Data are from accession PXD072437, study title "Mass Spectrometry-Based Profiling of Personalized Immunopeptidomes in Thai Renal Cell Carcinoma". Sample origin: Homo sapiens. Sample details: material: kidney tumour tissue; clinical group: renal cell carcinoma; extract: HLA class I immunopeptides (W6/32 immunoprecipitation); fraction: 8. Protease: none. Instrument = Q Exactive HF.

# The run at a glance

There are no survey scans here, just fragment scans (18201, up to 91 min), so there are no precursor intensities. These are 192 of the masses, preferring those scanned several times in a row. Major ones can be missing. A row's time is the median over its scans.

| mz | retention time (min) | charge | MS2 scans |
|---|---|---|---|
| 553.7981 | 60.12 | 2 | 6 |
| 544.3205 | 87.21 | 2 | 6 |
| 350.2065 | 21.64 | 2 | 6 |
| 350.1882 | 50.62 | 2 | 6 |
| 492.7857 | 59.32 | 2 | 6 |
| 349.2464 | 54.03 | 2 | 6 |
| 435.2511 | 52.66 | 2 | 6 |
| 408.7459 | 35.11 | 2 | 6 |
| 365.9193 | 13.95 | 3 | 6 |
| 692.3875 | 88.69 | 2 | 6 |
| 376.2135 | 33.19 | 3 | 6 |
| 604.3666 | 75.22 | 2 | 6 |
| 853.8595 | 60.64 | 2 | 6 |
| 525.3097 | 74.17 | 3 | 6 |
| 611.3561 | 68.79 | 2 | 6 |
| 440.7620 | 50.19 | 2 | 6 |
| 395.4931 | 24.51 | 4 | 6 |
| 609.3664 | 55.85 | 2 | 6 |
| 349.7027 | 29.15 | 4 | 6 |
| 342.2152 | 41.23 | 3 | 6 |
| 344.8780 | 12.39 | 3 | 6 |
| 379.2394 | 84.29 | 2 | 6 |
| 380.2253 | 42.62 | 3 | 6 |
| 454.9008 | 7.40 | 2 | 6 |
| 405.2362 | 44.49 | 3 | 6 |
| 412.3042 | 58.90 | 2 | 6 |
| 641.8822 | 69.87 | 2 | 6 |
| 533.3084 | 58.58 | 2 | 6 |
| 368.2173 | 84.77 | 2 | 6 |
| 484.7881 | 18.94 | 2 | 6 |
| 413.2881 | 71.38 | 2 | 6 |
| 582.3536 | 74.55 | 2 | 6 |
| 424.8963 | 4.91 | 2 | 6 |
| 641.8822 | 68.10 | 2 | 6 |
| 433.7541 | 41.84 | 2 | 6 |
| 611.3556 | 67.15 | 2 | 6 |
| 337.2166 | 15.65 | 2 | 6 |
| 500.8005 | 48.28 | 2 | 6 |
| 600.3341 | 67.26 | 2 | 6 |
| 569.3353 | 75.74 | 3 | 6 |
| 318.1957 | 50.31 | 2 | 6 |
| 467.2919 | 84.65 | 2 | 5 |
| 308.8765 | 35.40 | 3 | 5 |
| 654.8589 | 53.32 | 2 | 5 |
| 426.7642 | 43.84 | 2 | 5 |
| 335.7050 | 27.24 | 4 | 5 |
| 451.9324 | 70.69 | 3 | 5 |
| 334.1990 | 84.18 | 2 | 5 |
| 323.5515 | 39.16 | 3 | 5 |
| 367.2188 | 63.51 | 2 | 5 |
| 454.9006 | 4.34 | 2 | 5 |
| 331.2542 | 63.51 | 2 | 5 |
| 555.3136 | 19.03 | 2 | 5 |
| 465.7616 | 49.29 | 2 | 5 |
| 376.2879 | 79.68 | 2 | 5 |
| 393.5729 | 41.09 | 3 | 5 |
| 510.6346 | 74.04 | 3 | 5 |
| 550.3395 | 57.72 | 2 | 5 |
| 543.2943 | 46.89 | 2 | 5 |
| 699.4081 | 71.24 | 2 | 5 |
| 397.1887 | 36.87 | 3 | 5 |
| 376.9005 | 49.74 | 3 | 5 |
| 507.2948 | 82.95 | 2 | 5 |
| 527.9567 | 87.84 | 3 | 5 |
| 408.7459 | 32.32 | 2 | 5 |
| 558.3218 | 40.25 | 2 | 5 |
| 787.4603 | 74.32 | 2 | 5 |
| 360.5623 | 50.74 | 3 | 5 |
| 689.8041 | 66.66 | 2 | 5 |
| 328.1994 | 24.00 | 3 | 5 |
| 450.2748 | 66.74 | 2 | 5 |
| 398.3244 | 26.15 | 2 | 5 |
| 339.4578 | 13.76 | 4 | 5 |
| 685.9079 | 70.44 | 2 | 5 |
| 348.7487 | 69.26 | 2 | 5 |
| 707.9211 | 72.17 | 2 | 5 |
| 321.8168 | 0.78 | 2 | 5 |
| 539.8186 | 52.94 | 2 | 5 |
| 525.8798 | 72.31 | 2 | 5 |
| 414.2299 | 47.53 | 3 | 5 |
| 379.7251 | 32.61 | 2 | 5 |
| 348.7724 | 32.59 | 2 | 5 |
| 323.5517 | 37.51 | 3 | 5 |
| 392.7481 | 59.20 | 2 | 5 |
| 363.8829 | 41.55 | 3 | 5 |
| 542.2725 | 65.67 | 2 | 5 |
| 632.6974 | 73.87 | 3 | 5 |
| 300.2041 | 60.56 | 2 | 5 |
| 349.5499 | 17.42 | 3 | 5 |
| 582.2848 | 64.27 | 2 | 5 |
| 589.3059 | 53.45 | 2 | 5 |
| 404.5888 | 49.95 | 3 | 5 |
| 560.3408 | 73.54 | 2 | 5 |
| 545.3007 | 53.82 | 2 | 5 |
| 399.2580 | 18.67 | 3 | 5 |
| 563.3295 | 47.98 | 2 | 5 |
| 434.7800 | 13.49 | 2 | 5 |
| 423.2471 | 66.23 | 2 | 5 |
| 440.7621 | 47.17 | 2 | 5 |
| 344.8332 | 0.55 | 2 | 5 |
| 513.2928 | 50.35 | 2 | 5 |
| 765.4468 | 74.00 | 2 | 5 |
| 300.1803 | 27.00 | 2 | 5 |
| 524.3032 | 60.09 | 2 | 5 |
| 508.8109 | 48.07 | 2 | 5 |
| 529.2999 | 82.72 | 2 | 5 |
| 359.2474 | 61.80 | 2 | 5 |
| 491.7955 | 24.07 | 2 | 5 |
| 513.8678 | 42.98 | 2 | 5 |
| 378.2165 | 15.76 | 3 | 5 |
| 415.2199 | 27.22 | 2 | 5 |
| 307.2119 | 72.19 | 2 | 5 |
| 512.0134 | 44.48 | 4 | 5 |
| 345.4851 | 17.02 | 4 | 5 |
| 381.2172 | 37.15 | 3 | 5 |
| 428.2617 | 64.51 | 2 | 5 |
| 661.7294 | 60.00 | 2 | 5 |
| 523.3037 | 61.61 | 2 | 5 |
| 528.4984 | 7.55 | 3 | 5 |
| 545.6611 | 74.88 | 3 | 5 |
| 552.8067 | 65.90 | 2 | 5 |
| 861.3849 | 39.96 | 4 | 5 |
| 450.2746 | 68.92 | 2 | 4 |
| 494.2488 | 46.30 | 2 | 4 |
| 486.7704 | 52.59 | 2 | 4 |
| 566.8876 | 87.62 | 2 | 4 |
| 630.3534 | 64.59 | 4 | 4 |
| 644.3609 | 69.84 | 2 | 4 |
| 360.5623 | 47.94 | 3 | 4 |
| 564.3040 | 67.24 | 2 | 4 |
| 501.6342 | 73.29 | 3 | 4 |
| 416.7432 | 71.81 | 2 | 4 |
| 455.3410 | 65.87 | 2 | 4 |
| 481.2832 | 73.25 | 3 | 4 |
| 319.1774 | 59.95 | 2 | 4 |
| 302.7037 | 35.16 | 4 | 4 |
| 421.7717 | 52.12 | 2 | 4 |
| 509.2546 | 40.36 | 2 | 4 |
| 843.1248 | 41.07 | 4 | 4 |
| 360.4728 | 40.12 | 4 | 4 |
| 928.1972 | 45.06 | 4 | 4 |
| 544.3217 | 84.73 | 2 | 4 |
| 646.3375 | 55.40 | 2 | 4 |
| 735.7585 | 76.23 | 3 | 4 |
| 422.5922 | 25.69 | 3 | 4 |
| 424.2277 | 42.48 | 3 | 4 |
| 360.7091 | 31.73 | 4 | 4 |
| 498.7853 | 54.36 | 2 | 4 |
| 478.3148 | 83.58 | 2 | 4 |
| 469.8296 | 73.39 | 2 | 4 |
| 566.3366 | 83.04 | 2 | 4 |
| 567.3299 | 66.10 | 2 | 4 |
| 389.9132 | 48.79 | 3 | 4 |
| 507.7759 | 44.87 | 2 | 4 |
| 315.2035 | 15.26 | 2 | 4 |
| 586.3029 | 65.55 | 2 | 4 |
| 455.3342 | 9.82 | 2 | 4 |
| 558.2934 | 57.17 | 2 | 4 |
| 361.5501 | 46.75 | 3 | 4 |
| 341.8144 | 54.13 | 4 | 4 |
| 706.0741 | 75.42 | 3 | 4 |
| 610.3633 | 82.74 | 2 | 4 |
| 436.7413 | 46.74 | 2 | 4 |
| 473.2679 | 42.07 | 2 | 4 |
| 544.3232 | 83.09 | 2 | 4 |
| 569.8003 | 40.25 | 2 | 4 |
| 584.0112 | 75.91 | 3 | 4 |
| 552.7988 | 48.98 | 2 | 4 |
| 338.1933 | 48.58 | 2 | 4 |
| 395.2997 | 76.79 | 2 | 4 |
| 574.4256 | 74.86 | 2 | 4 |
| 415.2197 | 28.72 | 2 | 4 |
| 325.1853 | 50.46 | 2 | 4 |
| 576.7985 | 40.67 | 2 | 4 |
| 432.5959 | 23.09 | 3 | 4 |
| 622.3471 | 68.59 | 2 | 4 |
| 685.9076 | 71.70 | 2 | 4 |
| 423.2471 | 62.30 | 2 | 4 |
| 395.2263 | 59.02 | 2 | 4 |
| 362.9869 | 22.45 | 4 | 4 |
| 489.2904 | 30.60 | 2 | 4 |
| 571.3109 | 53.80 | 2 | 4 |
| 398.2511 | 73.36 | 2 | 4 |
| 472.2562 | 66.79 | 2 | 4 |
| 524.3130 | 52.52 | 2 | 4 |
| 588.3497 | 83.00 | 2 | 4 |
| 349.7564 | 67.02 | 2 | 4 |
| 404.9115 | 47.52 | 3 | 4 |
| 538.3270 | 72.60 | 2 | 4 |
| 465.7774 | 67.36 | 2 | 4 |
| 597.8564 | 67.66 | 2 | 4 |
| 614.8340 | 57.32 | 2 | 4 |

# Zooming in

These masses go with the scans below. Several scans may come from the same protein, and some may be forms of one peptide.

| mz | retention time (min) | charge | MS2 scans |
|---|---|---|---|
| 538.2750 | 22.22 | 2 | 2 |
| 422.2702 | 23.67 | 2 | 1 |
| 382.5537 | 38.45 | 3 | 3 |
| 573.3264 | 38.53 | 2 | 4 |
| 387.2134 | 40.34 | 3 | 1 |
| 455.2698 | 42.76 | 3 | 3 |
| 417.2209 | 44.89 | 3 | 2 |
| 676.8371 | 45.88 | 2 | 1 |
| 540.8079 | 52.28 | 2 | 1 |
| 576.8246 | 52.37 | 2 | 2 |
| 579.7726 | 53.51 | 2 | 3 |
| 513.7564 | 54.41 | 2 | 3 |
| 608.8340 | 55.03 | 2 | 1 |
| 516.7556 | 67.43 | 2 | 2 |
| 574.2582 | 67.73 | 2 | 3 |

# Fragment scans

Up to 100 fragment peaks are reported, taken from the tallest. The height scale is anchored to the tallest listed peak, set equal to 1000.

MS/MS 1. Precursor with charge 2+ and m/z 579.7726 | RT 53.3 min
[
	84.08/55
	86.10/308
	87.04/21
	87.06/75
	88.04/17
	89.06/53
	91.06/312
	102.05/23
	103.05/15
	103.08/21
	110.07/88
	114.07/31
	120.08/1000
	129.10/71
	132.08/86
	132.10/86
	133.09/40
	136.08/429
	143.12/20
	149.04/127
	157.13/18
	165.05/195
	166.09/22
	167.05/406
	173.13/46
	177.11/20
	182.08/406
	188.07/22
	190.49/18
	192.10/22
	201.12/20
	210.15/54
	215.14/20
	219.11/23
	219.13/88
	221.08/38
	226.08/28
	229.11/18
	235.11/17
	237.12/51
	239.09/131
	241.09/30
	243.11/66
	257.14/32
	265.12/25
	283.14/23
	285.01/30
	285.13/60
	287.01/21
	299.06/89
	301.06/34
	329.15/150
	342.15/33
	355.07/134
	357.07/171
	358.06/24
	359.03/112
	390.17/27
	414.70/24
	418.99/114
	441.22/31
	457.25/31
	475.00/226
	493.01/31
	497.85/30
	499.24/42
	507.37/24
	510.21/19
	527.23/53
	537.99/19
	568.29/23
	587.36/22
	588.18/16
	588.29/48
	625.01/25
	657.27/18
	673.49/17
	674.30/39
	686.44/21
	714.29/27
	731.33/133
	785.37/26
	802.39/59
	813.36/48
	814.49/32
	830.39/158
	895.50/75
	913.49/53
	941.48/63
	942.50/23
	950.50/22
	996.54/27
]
Hits: {"NQFHFGVFY": "confident, 98%"}
Assignments:
| m/z | ion |
|---|---|
| 182.08 | y1 +Y |
| 329.15 | y2 +F |
| 243.11 | b2 +NQ |
| 390.17 | b3 +F |
| 527.23 | b4 +H |
| 674.30 | b5 +F |
| 731.33 | b6 +G |
| 830.39 | b7 +V |
| 226.08 | b2-NH3 |
| 510.21 | b4-NH3 |
| 657.27 | b5-NH3 |
| 714.29 | b6-NH3 |
| 813.36 | b7-NH3 |
| 87.06 | a1 |
| 499.24 | a4 |
| 802.39 | a7 |
| 342.15 | int. HFG |
| 441.22 | int. HFGV |
| 110.07 | imm(H) |
| 120.08 | imm(F) |
| 136.08 | imm(Y) |

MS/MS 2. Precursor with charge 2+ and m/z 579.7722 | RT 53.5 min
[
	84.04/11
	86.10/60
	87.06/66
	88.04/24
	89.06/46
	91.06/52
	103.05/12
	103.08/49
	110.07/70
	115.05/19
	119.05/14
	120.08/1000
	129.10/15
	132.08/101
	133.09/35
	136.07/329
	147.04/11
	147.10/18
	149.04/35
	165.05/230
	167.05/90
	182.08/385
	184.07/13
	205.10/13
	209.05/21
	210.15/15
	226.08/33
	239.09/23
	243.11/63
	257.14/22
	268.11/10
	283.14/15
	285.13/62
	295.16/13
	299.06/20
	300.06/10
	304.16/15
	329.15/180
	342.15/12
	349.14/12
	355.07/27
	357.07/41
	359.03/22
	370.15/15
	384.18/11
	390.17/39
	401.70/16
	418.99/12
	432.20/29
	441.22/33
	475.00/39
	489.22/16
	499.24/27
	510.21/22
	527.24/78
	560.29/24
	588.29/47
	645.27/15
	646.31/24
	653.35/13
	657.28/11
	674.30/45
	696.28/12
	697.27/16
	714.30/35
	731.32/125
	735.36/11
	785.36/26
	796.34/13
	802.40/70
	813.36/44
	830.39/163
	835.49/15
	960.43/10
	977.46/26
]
The same precursor as scan 1 and at about the same time. The peaks in common include that scan's b2, b3, b4, b5, b6, b7, y1 and y2.
Hits: {"NQFHFGVFY": "confident, 98%"}
Assignments:
| m/z | ion |
|---|---|
| 182.08 | y1 +Y |
| 329.15 | y2 +F |
| 243.11 | b2 +NQ |
| 390.17 | b3 +F |
| 527.24 | b4 +H |
| 674.30 | b5 +F |
| 731.32 | b6 +G |
| 830.39 | b7 +V |
| 977.46 | b8 +F |
| 226.08 | b2-NH3 |
| 510.21 | b4-NH3 |
| 657.28 | b5-NH3 |
| 714.30 | b6-NH3 |
| 813.36 | b7-NH3 |
| 960.43 | b8-NH3 |
| 87.06 | a1 |
| 499.24 | a4 |
| 646.31 | a5 |
| 802.40 | a7 |
| 205.10 | int. FG |
| 257.14 | int. FH-CO |
| 285.13 | int. FH |
| 304.16 | int. FGV |
| 342.15 | int. HFG |
| 432.20 | int. FHF |
| 441.22 | int. HFGV |
| 489.22 | int. FHFG |
| 84.04 | imm(Q-NH3) |
| 110.07 | imm(H) |
| 120.08 | imm(F) |
| 136.07 | imm(Y) |

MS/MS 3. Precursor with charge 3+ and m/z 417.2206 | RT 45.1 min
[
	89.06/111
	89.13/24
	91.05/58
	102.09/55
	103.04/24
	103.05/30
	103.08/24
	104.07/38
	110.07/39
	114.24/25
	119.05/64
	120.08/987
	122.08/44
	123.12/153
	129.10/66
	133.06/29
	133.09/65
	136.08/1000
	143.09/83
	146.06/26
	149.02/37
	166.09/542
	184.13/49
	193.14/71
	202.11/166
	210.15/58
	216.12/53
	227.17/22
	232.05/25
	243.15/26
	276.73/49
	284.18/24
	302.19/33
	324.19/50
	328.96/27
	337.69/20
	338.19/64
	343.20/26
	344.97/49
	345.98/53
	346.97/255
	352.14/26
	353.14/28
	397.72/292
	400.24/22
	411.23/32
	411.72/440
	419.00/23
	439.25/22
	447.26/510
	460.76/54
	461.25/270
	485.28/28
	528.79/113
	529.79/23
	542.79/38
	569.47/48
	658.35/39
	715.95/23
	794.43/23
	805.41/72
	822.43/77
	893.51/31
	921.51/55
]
Hits: {"RSRGFAFVYF": "fairly confident, 95%"}
Assignments:
| m/z | ion |
|---|---|
| 166.09 | y1 +F |
| 400.24 | b3 +RSR |
| 338.19 | b6^2 +GFA |
| 822.43 | b7 +F |
| 411.72 | b7^2 |
| 921.51 | b8 +V |
| 461.25 | b8^2 |
| 542.79 | b9^2 +Y |
| 439.25 | b4-H2O |
| 658.35 | b6-NH3 |
| 805.41 | b7-NH3 |
| 794.43 | a7 |
| 893.51 | a8 |
| 120.08 | imm(F) |
| 136.08 | imm(Y) |

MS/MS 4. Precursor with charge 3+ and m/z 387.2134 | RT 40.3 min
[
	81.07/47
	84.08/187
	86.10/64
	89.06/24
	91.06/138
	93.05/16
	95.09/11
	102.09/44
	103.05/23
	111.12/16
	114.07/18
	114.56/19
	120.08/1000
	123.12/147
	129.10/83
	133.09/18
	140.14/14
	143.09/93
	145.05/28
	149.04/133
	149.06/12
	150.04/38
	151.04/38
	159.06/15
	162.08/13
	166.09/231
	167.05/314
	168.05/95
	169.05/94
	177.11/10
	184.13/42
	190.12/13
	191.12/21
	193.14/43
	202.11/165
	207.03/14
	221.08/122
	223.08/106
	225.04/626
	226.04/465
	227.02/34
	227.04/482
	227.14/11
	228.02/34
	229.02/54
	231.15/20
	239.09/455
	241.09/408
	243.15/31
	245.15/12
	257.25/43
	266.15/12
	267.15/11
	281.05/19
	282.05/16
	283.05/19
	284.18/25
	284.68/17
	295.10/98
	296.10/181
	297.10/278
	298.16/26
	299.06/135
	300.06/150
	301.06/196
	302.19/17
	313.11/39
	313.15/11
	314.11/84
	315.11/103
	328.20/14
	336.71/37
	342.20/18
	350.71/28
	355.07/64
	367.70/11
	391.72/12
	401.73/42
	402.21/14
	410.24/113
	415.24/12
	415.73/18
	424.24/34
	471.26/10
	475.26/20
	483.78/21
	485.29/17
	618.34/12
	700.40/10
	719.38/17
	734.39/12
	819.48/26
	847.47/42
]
Hits: no confident match

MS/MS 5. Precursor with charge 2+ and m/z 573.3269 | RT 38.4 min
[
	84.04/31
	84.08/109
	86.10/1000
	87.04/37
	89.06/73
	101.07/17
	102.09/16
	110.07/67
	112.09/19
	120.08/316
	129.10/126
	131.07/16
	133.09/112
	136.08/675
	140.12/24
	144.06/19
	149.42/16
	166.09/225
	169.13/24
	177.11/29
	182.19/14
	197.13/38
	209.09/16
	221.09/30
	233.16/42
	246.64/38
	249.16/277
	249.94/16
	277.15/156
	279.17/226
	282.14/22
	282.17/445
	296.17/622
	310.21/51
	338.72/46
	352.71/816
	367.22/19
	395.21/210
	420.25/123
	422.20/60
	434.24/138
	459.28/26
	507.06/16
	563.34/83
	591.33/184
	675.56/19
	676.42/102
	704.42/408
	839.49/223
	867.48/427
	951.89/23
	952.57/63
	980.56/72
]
Hits: {"RTHPVLYLF": "confident, 98%"}
Assignments:
| m/z | ion |
|---|---|
| 166.09 | y1 +F |
| 279.17 | y2 +L |
| 395.21 | b3 +RTH |
| 246.64 | b4^2 +P |
| 591.33 | b5 +V |
| 296.17 | b5^2 |
| 704.42 | b6 +L |
| 352.71 | b6^2 |
| 867.48 | b7 +Y |
| 434.24 | b7^2 |
| 980.56 | b8 +L |
| 367.22 | a3 |
| 563.34 | a5 |
| 676.42 | a6 |
| 839.49 | a7 |
| 952.57 | a8 |
| 169.13 | int. PV-CO |
| 197.13 | int. PV |
| 249.16 | int. LY-CO |
| 277.15 | int. LY |
| 310.21 | int. PVL |
| 86.10 | imm(L/I) |
| 110.07 | imm(H) |
| 112.09 | imm(R-NH3) |
| 120.08 | imm(F) |
| 136.08 | imm(Y) |

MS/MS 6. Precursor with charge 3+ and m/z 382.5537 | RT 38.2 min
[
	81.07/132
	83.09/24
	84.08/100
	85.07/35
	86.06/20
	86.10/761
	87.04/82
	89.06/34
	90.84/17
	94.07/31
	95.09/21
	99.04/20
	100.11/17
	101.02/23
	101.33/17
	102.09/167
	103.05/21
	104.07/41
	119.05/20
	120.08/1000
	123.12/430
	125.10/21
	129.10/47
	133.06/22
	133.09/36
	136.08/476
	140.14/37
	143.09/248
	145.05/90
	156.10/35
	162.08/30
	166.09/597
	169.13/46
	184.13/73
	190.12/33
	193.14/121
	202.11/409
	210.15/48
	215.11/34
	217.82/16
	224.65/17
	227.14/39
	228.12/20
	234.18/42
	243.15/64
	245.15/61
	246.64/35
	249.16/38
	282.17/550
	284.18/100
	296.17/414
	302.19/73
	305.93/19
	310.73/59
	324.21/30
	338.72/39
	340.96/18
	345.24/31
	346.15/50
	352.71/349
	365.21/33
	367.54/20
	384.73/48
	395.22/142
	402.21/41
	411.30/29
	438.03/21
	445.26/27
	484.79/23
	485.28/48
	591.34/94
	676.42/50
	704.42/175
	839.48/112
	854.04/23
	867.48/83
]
Same neutral mass as scan 5, at another charge and at about the same time. Recurring here: that scan's b3, b4^2, b5, b5^2, b6, b6^2, b7 and y1.
Hits: {"RTHPVLYLF": "confident, 98%"}
Assignments:
| m/z | ion |
|---|---|
| 166.09 | y1 +F |
| 395.22 | b3 +RTH |
| 246.64 | b4^2 +P |
| 591.34 | b5 +V |
| 296.17 | b5^2 |
| 704.42 | b6 +L |
| 352.71 | b6^2 |
| 867.48 | b7 +Y |
| 676.42 | a6 |
| 839.48 | a7 |
| 86.10 | imm(L/I) |
| 120.08 | imm(F) |
| 136.08 | imm(Y) |

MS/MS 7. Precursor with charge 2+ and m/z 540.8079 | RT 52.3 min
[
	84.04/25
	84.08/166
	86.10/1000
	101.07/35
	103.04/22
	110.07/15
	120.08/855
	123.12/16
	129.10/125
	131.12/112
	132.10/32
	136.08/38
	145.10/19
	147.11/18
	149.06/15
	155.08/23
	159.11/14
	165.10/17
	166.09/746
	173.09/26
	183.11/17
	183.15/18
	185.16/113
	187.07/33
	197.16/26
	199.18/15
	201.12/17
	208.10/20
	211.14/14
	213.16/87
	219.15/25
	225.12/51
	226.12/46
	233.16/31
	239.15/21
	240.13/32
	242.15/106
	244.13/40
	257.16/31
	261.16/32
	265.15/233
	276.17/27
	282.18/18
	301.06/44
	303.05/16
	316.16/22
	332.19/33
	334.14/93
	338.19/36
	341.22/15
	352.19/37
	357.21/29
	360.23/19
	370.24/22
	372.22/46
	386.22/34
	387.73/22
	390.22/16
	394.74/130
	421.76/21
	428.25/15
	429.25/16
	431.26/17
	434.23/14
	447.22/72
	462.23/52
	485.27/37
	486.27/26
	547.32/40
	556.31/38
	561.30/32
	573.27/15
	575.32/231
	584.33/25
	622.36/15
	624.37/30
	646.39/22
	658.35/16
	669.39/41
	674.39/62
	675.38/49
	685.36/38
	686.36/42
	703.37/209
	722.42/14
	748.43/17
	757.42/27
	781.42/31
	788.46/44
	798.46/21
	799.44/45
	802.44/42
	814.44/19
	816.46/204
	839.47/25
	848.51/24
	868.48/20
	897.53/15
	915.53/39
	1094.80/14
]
Hits: {"LQKDAFLVF": "confident, 99%"}
Assignments:
| m/z | ion |
|---|---|
| 166.09 | y1 +F |
| 265.15 | y2 +V |
| 839.47 | y7 |
| 242.15 | b2 +LQ |
| 370.24 | b3 +K |
| 485.27 | b4 +D |
| 556.31 | b5 +A |
| 703.37 | b6 +F |
| 352.19 | b6^2 |
| 816.46 | b7 +L |
| 915.53 | b8 +V |
| 360.23 | y3-H2O |
| 225.12 | b2-NH3 |
| 685.36 | b6-H2O |
| 799.44 | b7-NH3 |
| 675.38 | a6 |
| 788.46 | a7 |
| 185.16 | int. LV-CO |
| 187.07 | int. DA |
| 213.16 | int. LV |
| 233.16 | int. FL-CO |
| 244.13 | int. KD |
| 257.16 | int. QK |
| 261.16 | int. FL |
| 332.19 | int. AFL |
| 334.14 | int. DAF |
| 431.26 | int. AFLV |
| 447.22 | int. DAFL |
| 462.23 | int. KDAF |
| 84.04 | imm(Q-NH3) |
| 84.08 | imm(K-NH3) |
| 86.10 | imm(L/I) |
| 101.07 | imm(Q) |
| 120.08 | imm(F) |

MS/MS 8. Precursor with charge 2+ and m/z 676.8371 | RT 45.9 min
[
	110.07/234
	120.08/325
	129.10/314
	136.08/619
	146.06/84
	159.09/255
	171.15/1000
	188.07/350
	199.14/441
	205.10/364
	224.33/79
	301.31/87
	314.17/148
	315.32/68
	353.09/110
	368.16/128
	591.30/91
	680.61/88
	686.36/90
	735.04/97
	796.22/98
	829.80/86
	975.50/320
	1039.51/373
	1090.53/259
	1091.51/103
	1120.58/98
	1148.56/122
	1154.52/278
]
Hits: {"VVDPLRGTM[+15.9949]YW": "fairly confident, 90%"}
Assignments:
| m/z | ion |
|---|---|
| 205.10 | y1 +W |
| 368.16 | y2 +Y |
| 1039.51 | y8 |
| 1154.52 | y9 +D |
| 199.14 | b2 +VV |
| 314.17 | b3 +D |
| 1148.56 | b10 |
| 975.50 | y8-CH4SO |
| 1090.53 | y9-CH4SO |
| 171.15 | a2 |
| 1120.58 | a10 |
| 136.08 | imm(Y) |
| 159.09 | imm(W) |

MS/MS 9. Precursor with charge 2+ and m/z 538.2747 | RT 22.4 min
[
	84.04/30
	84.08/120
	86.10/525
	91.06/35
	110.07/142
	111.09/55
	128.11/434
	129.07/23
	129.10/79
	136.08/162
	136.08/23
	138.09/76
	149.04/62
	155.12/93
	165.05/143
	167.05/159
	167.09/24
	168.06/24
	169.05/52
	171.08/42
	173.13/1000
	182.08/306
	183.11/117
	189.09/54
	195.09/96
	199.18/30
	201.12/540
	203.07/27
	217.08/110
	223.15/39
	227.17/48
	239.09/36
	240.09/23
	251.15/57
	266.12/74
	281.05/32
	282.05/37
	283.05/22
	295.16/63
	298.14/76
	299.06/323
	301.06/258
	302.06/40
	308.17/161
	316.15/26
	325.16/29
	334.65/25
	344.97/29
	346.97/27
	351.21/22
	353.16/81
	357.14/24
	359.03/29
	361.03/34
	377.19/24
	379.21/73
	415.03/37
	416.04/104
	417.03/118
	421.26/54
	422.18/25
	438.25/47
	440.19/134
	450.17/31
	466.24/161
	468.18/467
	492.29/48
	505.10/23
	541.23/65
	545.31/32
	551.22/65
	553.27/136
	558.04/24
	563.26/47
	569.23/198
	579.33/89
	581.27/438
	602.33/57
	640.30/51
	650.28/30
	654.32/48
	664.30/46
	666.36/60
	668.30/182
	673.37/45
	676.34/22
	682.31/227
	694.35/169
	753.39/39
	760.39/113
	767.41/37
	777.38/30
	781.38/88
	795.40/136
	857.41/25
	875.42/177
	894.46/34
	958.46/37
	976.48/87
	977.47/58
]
Hits: {"QHIISSDLY": "confident, 98%"}
Assignments:
| m/z | ion |
|---|---|
| 182.08 | y1 +Y |
| 295.16 | y2 +L |
| 266.12 | b2 +QH |
| 379.21 | b3 +I |
| 492.29 | b4 +I |
| 579.33 | b5 +S |
| 666.36 | b6 +S |
| 781.38 | b7 +D |
| 894.46 | b8 +L |
| 351.21 | a3 |
| 753.39 | a7 |
| 84.04 | imm(Q-NH3) |
| 86.10 | imm(L/I) |
| 110.07 | imm(H) |
| 136.08 | imm(Y) |

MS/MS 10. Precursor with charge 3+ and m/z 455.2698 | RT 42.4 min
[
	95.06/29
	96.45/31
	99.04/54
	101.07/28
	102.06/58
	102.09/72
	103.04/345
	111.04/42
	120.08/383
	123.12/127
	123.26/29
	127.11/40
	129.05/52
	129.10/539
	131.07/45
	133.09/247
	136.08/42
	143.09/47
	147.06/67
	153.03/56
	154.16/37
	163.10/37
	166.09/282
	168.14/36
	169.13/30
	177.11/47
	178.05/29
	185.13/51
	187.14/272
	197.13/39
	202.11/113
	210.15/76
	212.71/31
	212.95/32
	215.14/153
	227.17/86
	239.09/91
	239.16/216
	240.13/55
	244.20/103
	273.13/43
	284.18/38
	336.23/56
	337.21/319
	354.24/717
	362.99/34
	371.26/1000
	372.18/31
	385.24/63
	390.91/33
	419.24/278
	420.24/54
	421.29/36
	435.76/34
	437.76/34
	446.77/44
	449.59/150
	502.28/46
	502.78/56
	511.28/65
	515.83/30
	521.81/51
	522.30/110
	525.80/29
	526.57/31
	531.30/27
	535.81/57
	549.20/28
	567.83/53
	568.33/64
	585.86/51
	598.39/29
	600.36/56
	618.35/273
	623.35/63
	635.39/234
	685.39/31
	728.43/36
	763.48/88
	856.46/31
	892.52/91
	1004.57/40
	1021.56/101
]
Hits: {"KTLEEKLRSLF": "confident, 99%"}
Assignments:
| m/z | ion |
|---|---|
| 166.09 | y1 +F |
| 522.30 | y4 +RSL |
| 635.39 | y5 +L |
| 763.48 | y6 +K |
| 892.52 | y7 +E |
| 446.77 | y7^2 |
| 1021.56 | y8 +E |
| 511.28 | y8^2 |
| 567.83 | y9^2 +L |
| 618.35 | y10^2 +T |
| 437.76 | y7-H2O^2 |
| 502.28 | y8-H2O^2 |
| 502.78 | y8-NH3^2 |
| 449.59 | prec-NH3^3 |
| 372.18 | int. LEE |
| 102.06 | imm(E) |
| 120.08 | imm(F) |
| 568.33 | y9^2 M+1 |

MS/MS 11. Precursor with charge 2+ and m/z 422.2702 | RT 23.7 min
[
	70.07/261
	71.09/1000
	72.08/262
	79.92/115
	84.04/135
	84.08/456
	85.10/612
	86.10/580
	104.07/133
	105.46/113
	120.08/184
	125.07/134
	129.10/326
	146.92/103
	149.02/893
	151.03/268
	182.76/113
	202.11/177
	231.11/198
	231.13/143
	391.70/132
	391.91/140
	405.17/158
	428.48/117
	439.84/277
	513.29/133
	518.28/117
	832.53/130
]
Hits: unassigned

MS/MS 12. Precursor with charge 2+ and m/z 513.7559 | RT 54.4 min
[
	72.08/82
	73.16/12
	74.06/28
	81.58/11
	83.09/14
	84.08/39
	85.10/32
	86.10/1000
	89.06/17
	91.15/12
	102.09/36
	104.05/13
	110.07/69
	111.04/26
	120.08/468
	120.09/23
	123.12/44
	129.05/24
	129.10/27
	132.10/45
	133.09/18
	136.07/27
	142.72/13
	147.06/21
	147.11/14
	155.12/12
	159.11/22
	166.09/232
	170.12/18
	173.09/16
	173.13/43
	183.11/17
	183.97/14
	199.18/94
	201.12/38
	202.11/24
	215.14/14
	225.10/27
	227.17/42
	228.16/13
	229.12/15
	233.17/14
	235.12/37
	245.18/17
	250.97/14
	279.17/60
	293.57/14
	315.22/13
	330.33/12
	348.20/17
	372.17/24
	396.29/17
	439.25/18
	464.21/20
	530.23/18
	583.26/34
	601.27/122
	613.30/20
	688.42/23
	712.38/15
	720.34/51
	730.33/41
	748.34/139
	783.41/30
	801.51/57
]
Hits: {"HSFTGAFLF": "confident, 99%"}
Assignments:
| m/z | ion |
|---|---|
| 166.09 | y1 +F |
| 279.17 | y2 +L |
| 225.10 | b2 +HS |
| 372.17 | b3 +F |
| 530.23 | b5 +TG |
| 601.27 | b6 +A |
| 748.34 | b7 +F |
| 583.26 | b6-H2O |
| 730.33 | b7-H2O |
| 720.34 | a7 |
| 74.06 | imm(T) |
| 86.10 | imm(L/I) |
| 110.07 | imm(H) |
| 120.08 | imm(F) |

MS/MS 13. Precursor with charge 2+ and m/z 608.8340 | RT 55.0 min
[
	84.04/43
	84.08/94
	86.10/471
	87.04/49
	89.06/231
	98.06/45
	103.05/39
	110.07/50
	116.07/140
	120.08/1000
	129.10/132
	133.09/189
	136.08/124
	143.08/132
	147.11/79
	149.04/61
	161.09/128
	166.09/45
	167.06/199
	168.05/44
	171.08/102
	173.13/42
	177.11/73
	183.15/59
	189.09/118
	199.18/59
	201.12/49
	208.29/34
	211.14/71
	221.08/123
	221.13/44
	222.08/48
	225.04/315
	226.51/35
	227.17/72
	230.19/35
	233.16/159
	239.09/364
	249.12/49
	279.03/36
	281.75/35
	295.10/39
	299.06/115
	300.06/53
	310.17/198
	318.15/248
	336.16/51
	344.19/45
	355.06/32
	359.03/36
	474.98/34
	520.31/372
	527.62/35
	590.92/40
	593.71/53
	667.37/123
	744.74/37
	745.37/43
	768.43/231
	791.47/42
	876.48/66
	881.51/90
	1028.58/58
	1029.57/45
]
Hits: {"STFLTFPIYK": "confident, 99%"}
Assignments:
| m/z | ion |
|---|---|
| 147.11 | y1 +K |
| 310.17 | y2 +Y |
| 520.31 | y4 +PI |
| 667.37 | y5 +F |
| 768.43 | y6 +T |
| 881.51 | y7 +L |
| 1028.58 | y8 +F |
| 189.09 | b2 +ST |
| 336.16 | b3 +F |
| 129.10 | y1-H2O |
| 171.08 | b2-H2O |
| 318.15 | b3-H2O |
| 161.09 | a2 |
| 183.15 | int. PI-CO |
| 211.14 | int. PI |
| 221.13 | int. TF-CO |
| 249.12 | int. TF |
| 84.08 | imm(K-NH3) |
| 86.10 | imm(L/I) |
| 120.08 | imm(F) |
| 136.08 | imm(Y) |

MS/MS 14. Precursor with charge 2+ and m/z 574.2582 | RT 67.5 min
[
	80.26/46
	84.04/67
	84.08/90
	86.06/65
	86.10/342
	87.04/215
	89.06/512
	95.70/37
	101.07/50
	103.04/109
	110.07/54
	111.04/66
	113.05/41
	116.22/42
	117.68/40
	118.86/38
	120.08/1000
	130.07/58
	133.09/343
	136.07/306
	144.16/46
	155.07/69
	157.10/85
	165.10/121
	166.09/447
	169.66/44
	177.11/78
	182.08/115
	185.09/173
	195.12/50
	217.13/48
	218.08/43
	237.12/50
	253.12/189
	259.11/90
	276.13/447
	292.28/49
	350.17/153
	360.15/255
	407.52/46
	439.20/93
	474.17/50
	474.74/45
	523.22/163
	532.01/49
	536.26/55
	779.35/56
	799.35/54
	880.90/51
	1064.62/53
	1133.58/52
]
Hits: {"FQYPFDPSF": "confident, 99%"}
Assignments:
| m/z | ion |
|---|---|
| 166.09 | y1 +F |
| 253.12 | y2 +S |
| 350.17 | y3 +P |
| 276.13 | b2 +FQ |
| 439.20 | b3 +Y |
| 259.11 | b2-NH3 |
| 157.10 | int. PS-CO |
| 185.09 | int. PS |
| 360.15 | int. PFD |
| 523.22 | int. YPFD |
| 84.04 | imm(Q-NH3) |
| 101.07 | imm(Q) |
| 120.08 | imm(F) |
| 136.07 | imm(Y) |

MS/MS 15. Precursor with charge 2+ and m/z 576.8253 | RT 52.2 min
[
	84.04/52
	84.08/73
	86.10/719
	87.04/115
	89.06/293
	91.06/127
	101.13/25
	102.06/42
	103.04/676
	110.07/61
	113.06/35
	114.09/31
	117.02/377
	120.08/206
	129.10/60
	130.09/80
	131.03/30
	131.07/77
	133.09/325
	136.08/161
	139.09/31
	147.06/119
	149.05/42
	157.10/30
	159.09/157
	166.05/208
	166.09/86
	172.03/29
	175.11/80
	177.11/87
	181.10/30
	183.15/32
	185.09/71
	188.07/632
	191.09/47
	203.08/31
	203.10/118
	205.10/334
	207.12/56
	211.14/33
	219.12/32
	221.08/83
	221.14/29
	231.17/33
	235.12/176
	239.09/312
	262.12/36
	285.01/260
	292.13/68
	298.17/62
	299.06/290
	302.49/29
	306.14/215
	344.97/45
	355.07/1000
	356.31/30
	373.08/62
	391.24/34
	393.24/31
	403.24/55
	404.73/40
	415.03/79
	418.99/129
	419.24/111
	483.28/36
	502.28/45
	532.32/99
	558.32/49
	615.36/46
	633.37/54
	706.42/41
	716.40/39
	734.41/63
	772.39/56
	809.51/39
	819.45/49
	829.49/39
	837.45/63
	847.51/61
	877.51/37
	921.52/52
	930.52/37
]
Hits: {"TTIPHALLTW": "confident, 99%"}
Assignments:
| m/z | ion |
|---|---|
| 205.10 | y1 +W |
| 306.14 | y2 +T |
| 532.32 | y4 +LL |
| 837.45 | y7 +PHA |
| 419.24 | y7^2 |
| 203.10 | b2 +TT |
| 734.41 | b7 |
| 847.51 | b8 +L |
| 819.45 | y7-H2O |
| 185.09 | b2-H2O |
| 298.17 | b3-H2O |
| 716.40 | b7-H2O |
| 829.49 | b8-H2O |
| 175.11 | a2 |
| 706.42 | a7 |
| 633.37 | int. PHALLT |
| 86.10 | imm(L/I) |
| 110.07 | imm(H) |
| 159.09 | imm(W) |

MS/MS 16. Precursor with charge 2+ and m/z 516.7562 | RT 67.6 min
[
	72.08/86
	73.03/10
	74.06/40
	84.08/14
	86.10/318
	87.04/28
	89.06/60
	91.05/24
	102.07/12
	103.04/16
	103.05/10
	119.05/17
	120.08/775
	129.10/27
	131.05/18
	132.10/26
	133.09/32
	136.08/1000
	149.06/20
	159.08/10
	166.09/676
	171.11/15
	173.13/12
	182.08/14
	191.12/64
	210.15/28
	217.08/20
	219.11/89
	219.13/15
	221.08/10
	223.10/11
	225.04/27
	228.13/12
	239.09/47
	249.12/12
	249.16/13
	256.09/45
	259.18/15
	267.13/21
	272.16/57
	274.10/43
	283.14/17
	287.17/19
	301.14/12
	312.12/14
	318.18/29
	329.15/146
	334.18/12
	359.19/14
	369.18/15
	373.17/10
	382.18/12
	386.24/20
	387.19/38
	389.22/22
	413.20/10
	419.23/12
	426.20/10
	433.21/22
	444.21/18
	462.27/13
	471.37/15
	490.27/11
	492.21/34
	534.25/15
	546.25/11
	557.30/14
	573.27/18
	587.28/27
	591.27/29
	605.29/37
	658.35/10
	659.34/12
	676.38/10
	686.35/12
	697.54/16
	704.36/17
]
Hits: {"FAVDTGLYF": "confident, 99%"}
Assignments:
| m/z | ion |
|---|---|
| 166.09 | y1 +F |
| 329.15 | y2 +Y |
| 219.11 | b2 +FA |
| 318.18 | b3 +V |
| 433.21 | b4 +D |
| 534.25 | b5 +T |
| 591.27 | b6 +G |
| 704.36 | b7 +L |
| 686.35 | b7-H2O |
| 191.12 | a2 |
| 159.08 | int. TG |
| 171.11 | int. AV |
| 217.08 | int. DT |
| 256.09 | int. DTG-H2O |
| 272.16 | int. TGL |
| 274.10 | int. DTG |
| 334.18 | int. GLY |
| 373.17 | int. VDTG |
| 387.19 | int. AVDT |
| 72.08 | imm(V) |
| 74.06 | imm(T) |
| 86.10 | imm(L/I) |
| 120.08 | imm(F) |
| 136.08 | imm(Y) |

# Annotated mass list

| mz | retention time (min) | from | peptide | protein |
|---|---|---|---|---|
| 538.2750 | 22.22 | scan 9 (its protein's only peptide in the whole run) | QHIISSDLY | ZSWIM6 (rests on one peptide) |
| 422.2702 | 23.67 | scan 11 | unlabelled | - |
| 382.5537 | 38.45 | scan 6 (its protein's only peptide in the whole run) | RTHPVLYLF | SULT1A1 (or a close relative) (rests on one peptide) |
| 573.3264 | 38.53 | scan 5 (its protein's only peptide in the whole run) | RTHPVLYLF | SULT1A1 (or a close relative) (rests on one peptide) |
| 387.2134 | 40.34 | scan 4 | unlabelled | - |
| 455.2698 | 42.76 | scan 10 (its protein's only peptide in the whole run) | KTLEEKLRSLF | WNK1 (rests on one peptide) |
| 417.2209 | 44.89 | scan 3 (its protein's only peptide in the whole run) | RSRGFAFVYF | TRA2A (or a close relative) (rests on one peptide) |
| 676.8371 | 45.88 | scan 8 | VVDPLRGTM[+15.9949]YW | LRP1 |
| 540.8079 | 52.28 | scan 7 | LQKDAFLVF | ARFGEF1 (or a close relative) |
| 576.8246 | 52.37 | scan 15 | TTIPHALLTW | ARFGEF1 |
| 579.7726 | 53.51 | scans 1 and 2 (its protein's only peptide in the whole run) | NQFHFGVFY | ATP6V0D1 (rests on one peptide) |
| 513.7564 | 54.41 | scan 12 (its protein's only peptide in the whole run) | HSFTGAFLF | KCNJ16 (rests on one peptide) |
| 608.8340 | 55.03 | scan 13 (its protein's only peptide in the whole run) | STFLTFPIYK | SLC25A53 (rests on one peptide) |
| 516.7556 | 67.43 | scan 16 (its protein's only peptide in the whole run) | FAVDTGLYF | FCGR3B (or a close relative) (rests on one peptide) |
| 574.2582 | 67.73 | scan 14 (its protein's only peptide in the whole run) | FQYPFDPSF | NAIP (rests on one peptide) |

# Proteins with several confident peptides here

- Scans 7 and 15: 2 peptides of Brefeldin A-inhibited guanine nucleotide-exchange protein 1 (ARFGEF1, Q9Y6D6). These scans cover residues 419-427 and 1533-1542 of its 1849 residues. 1 of the peptides could also come from a close relative.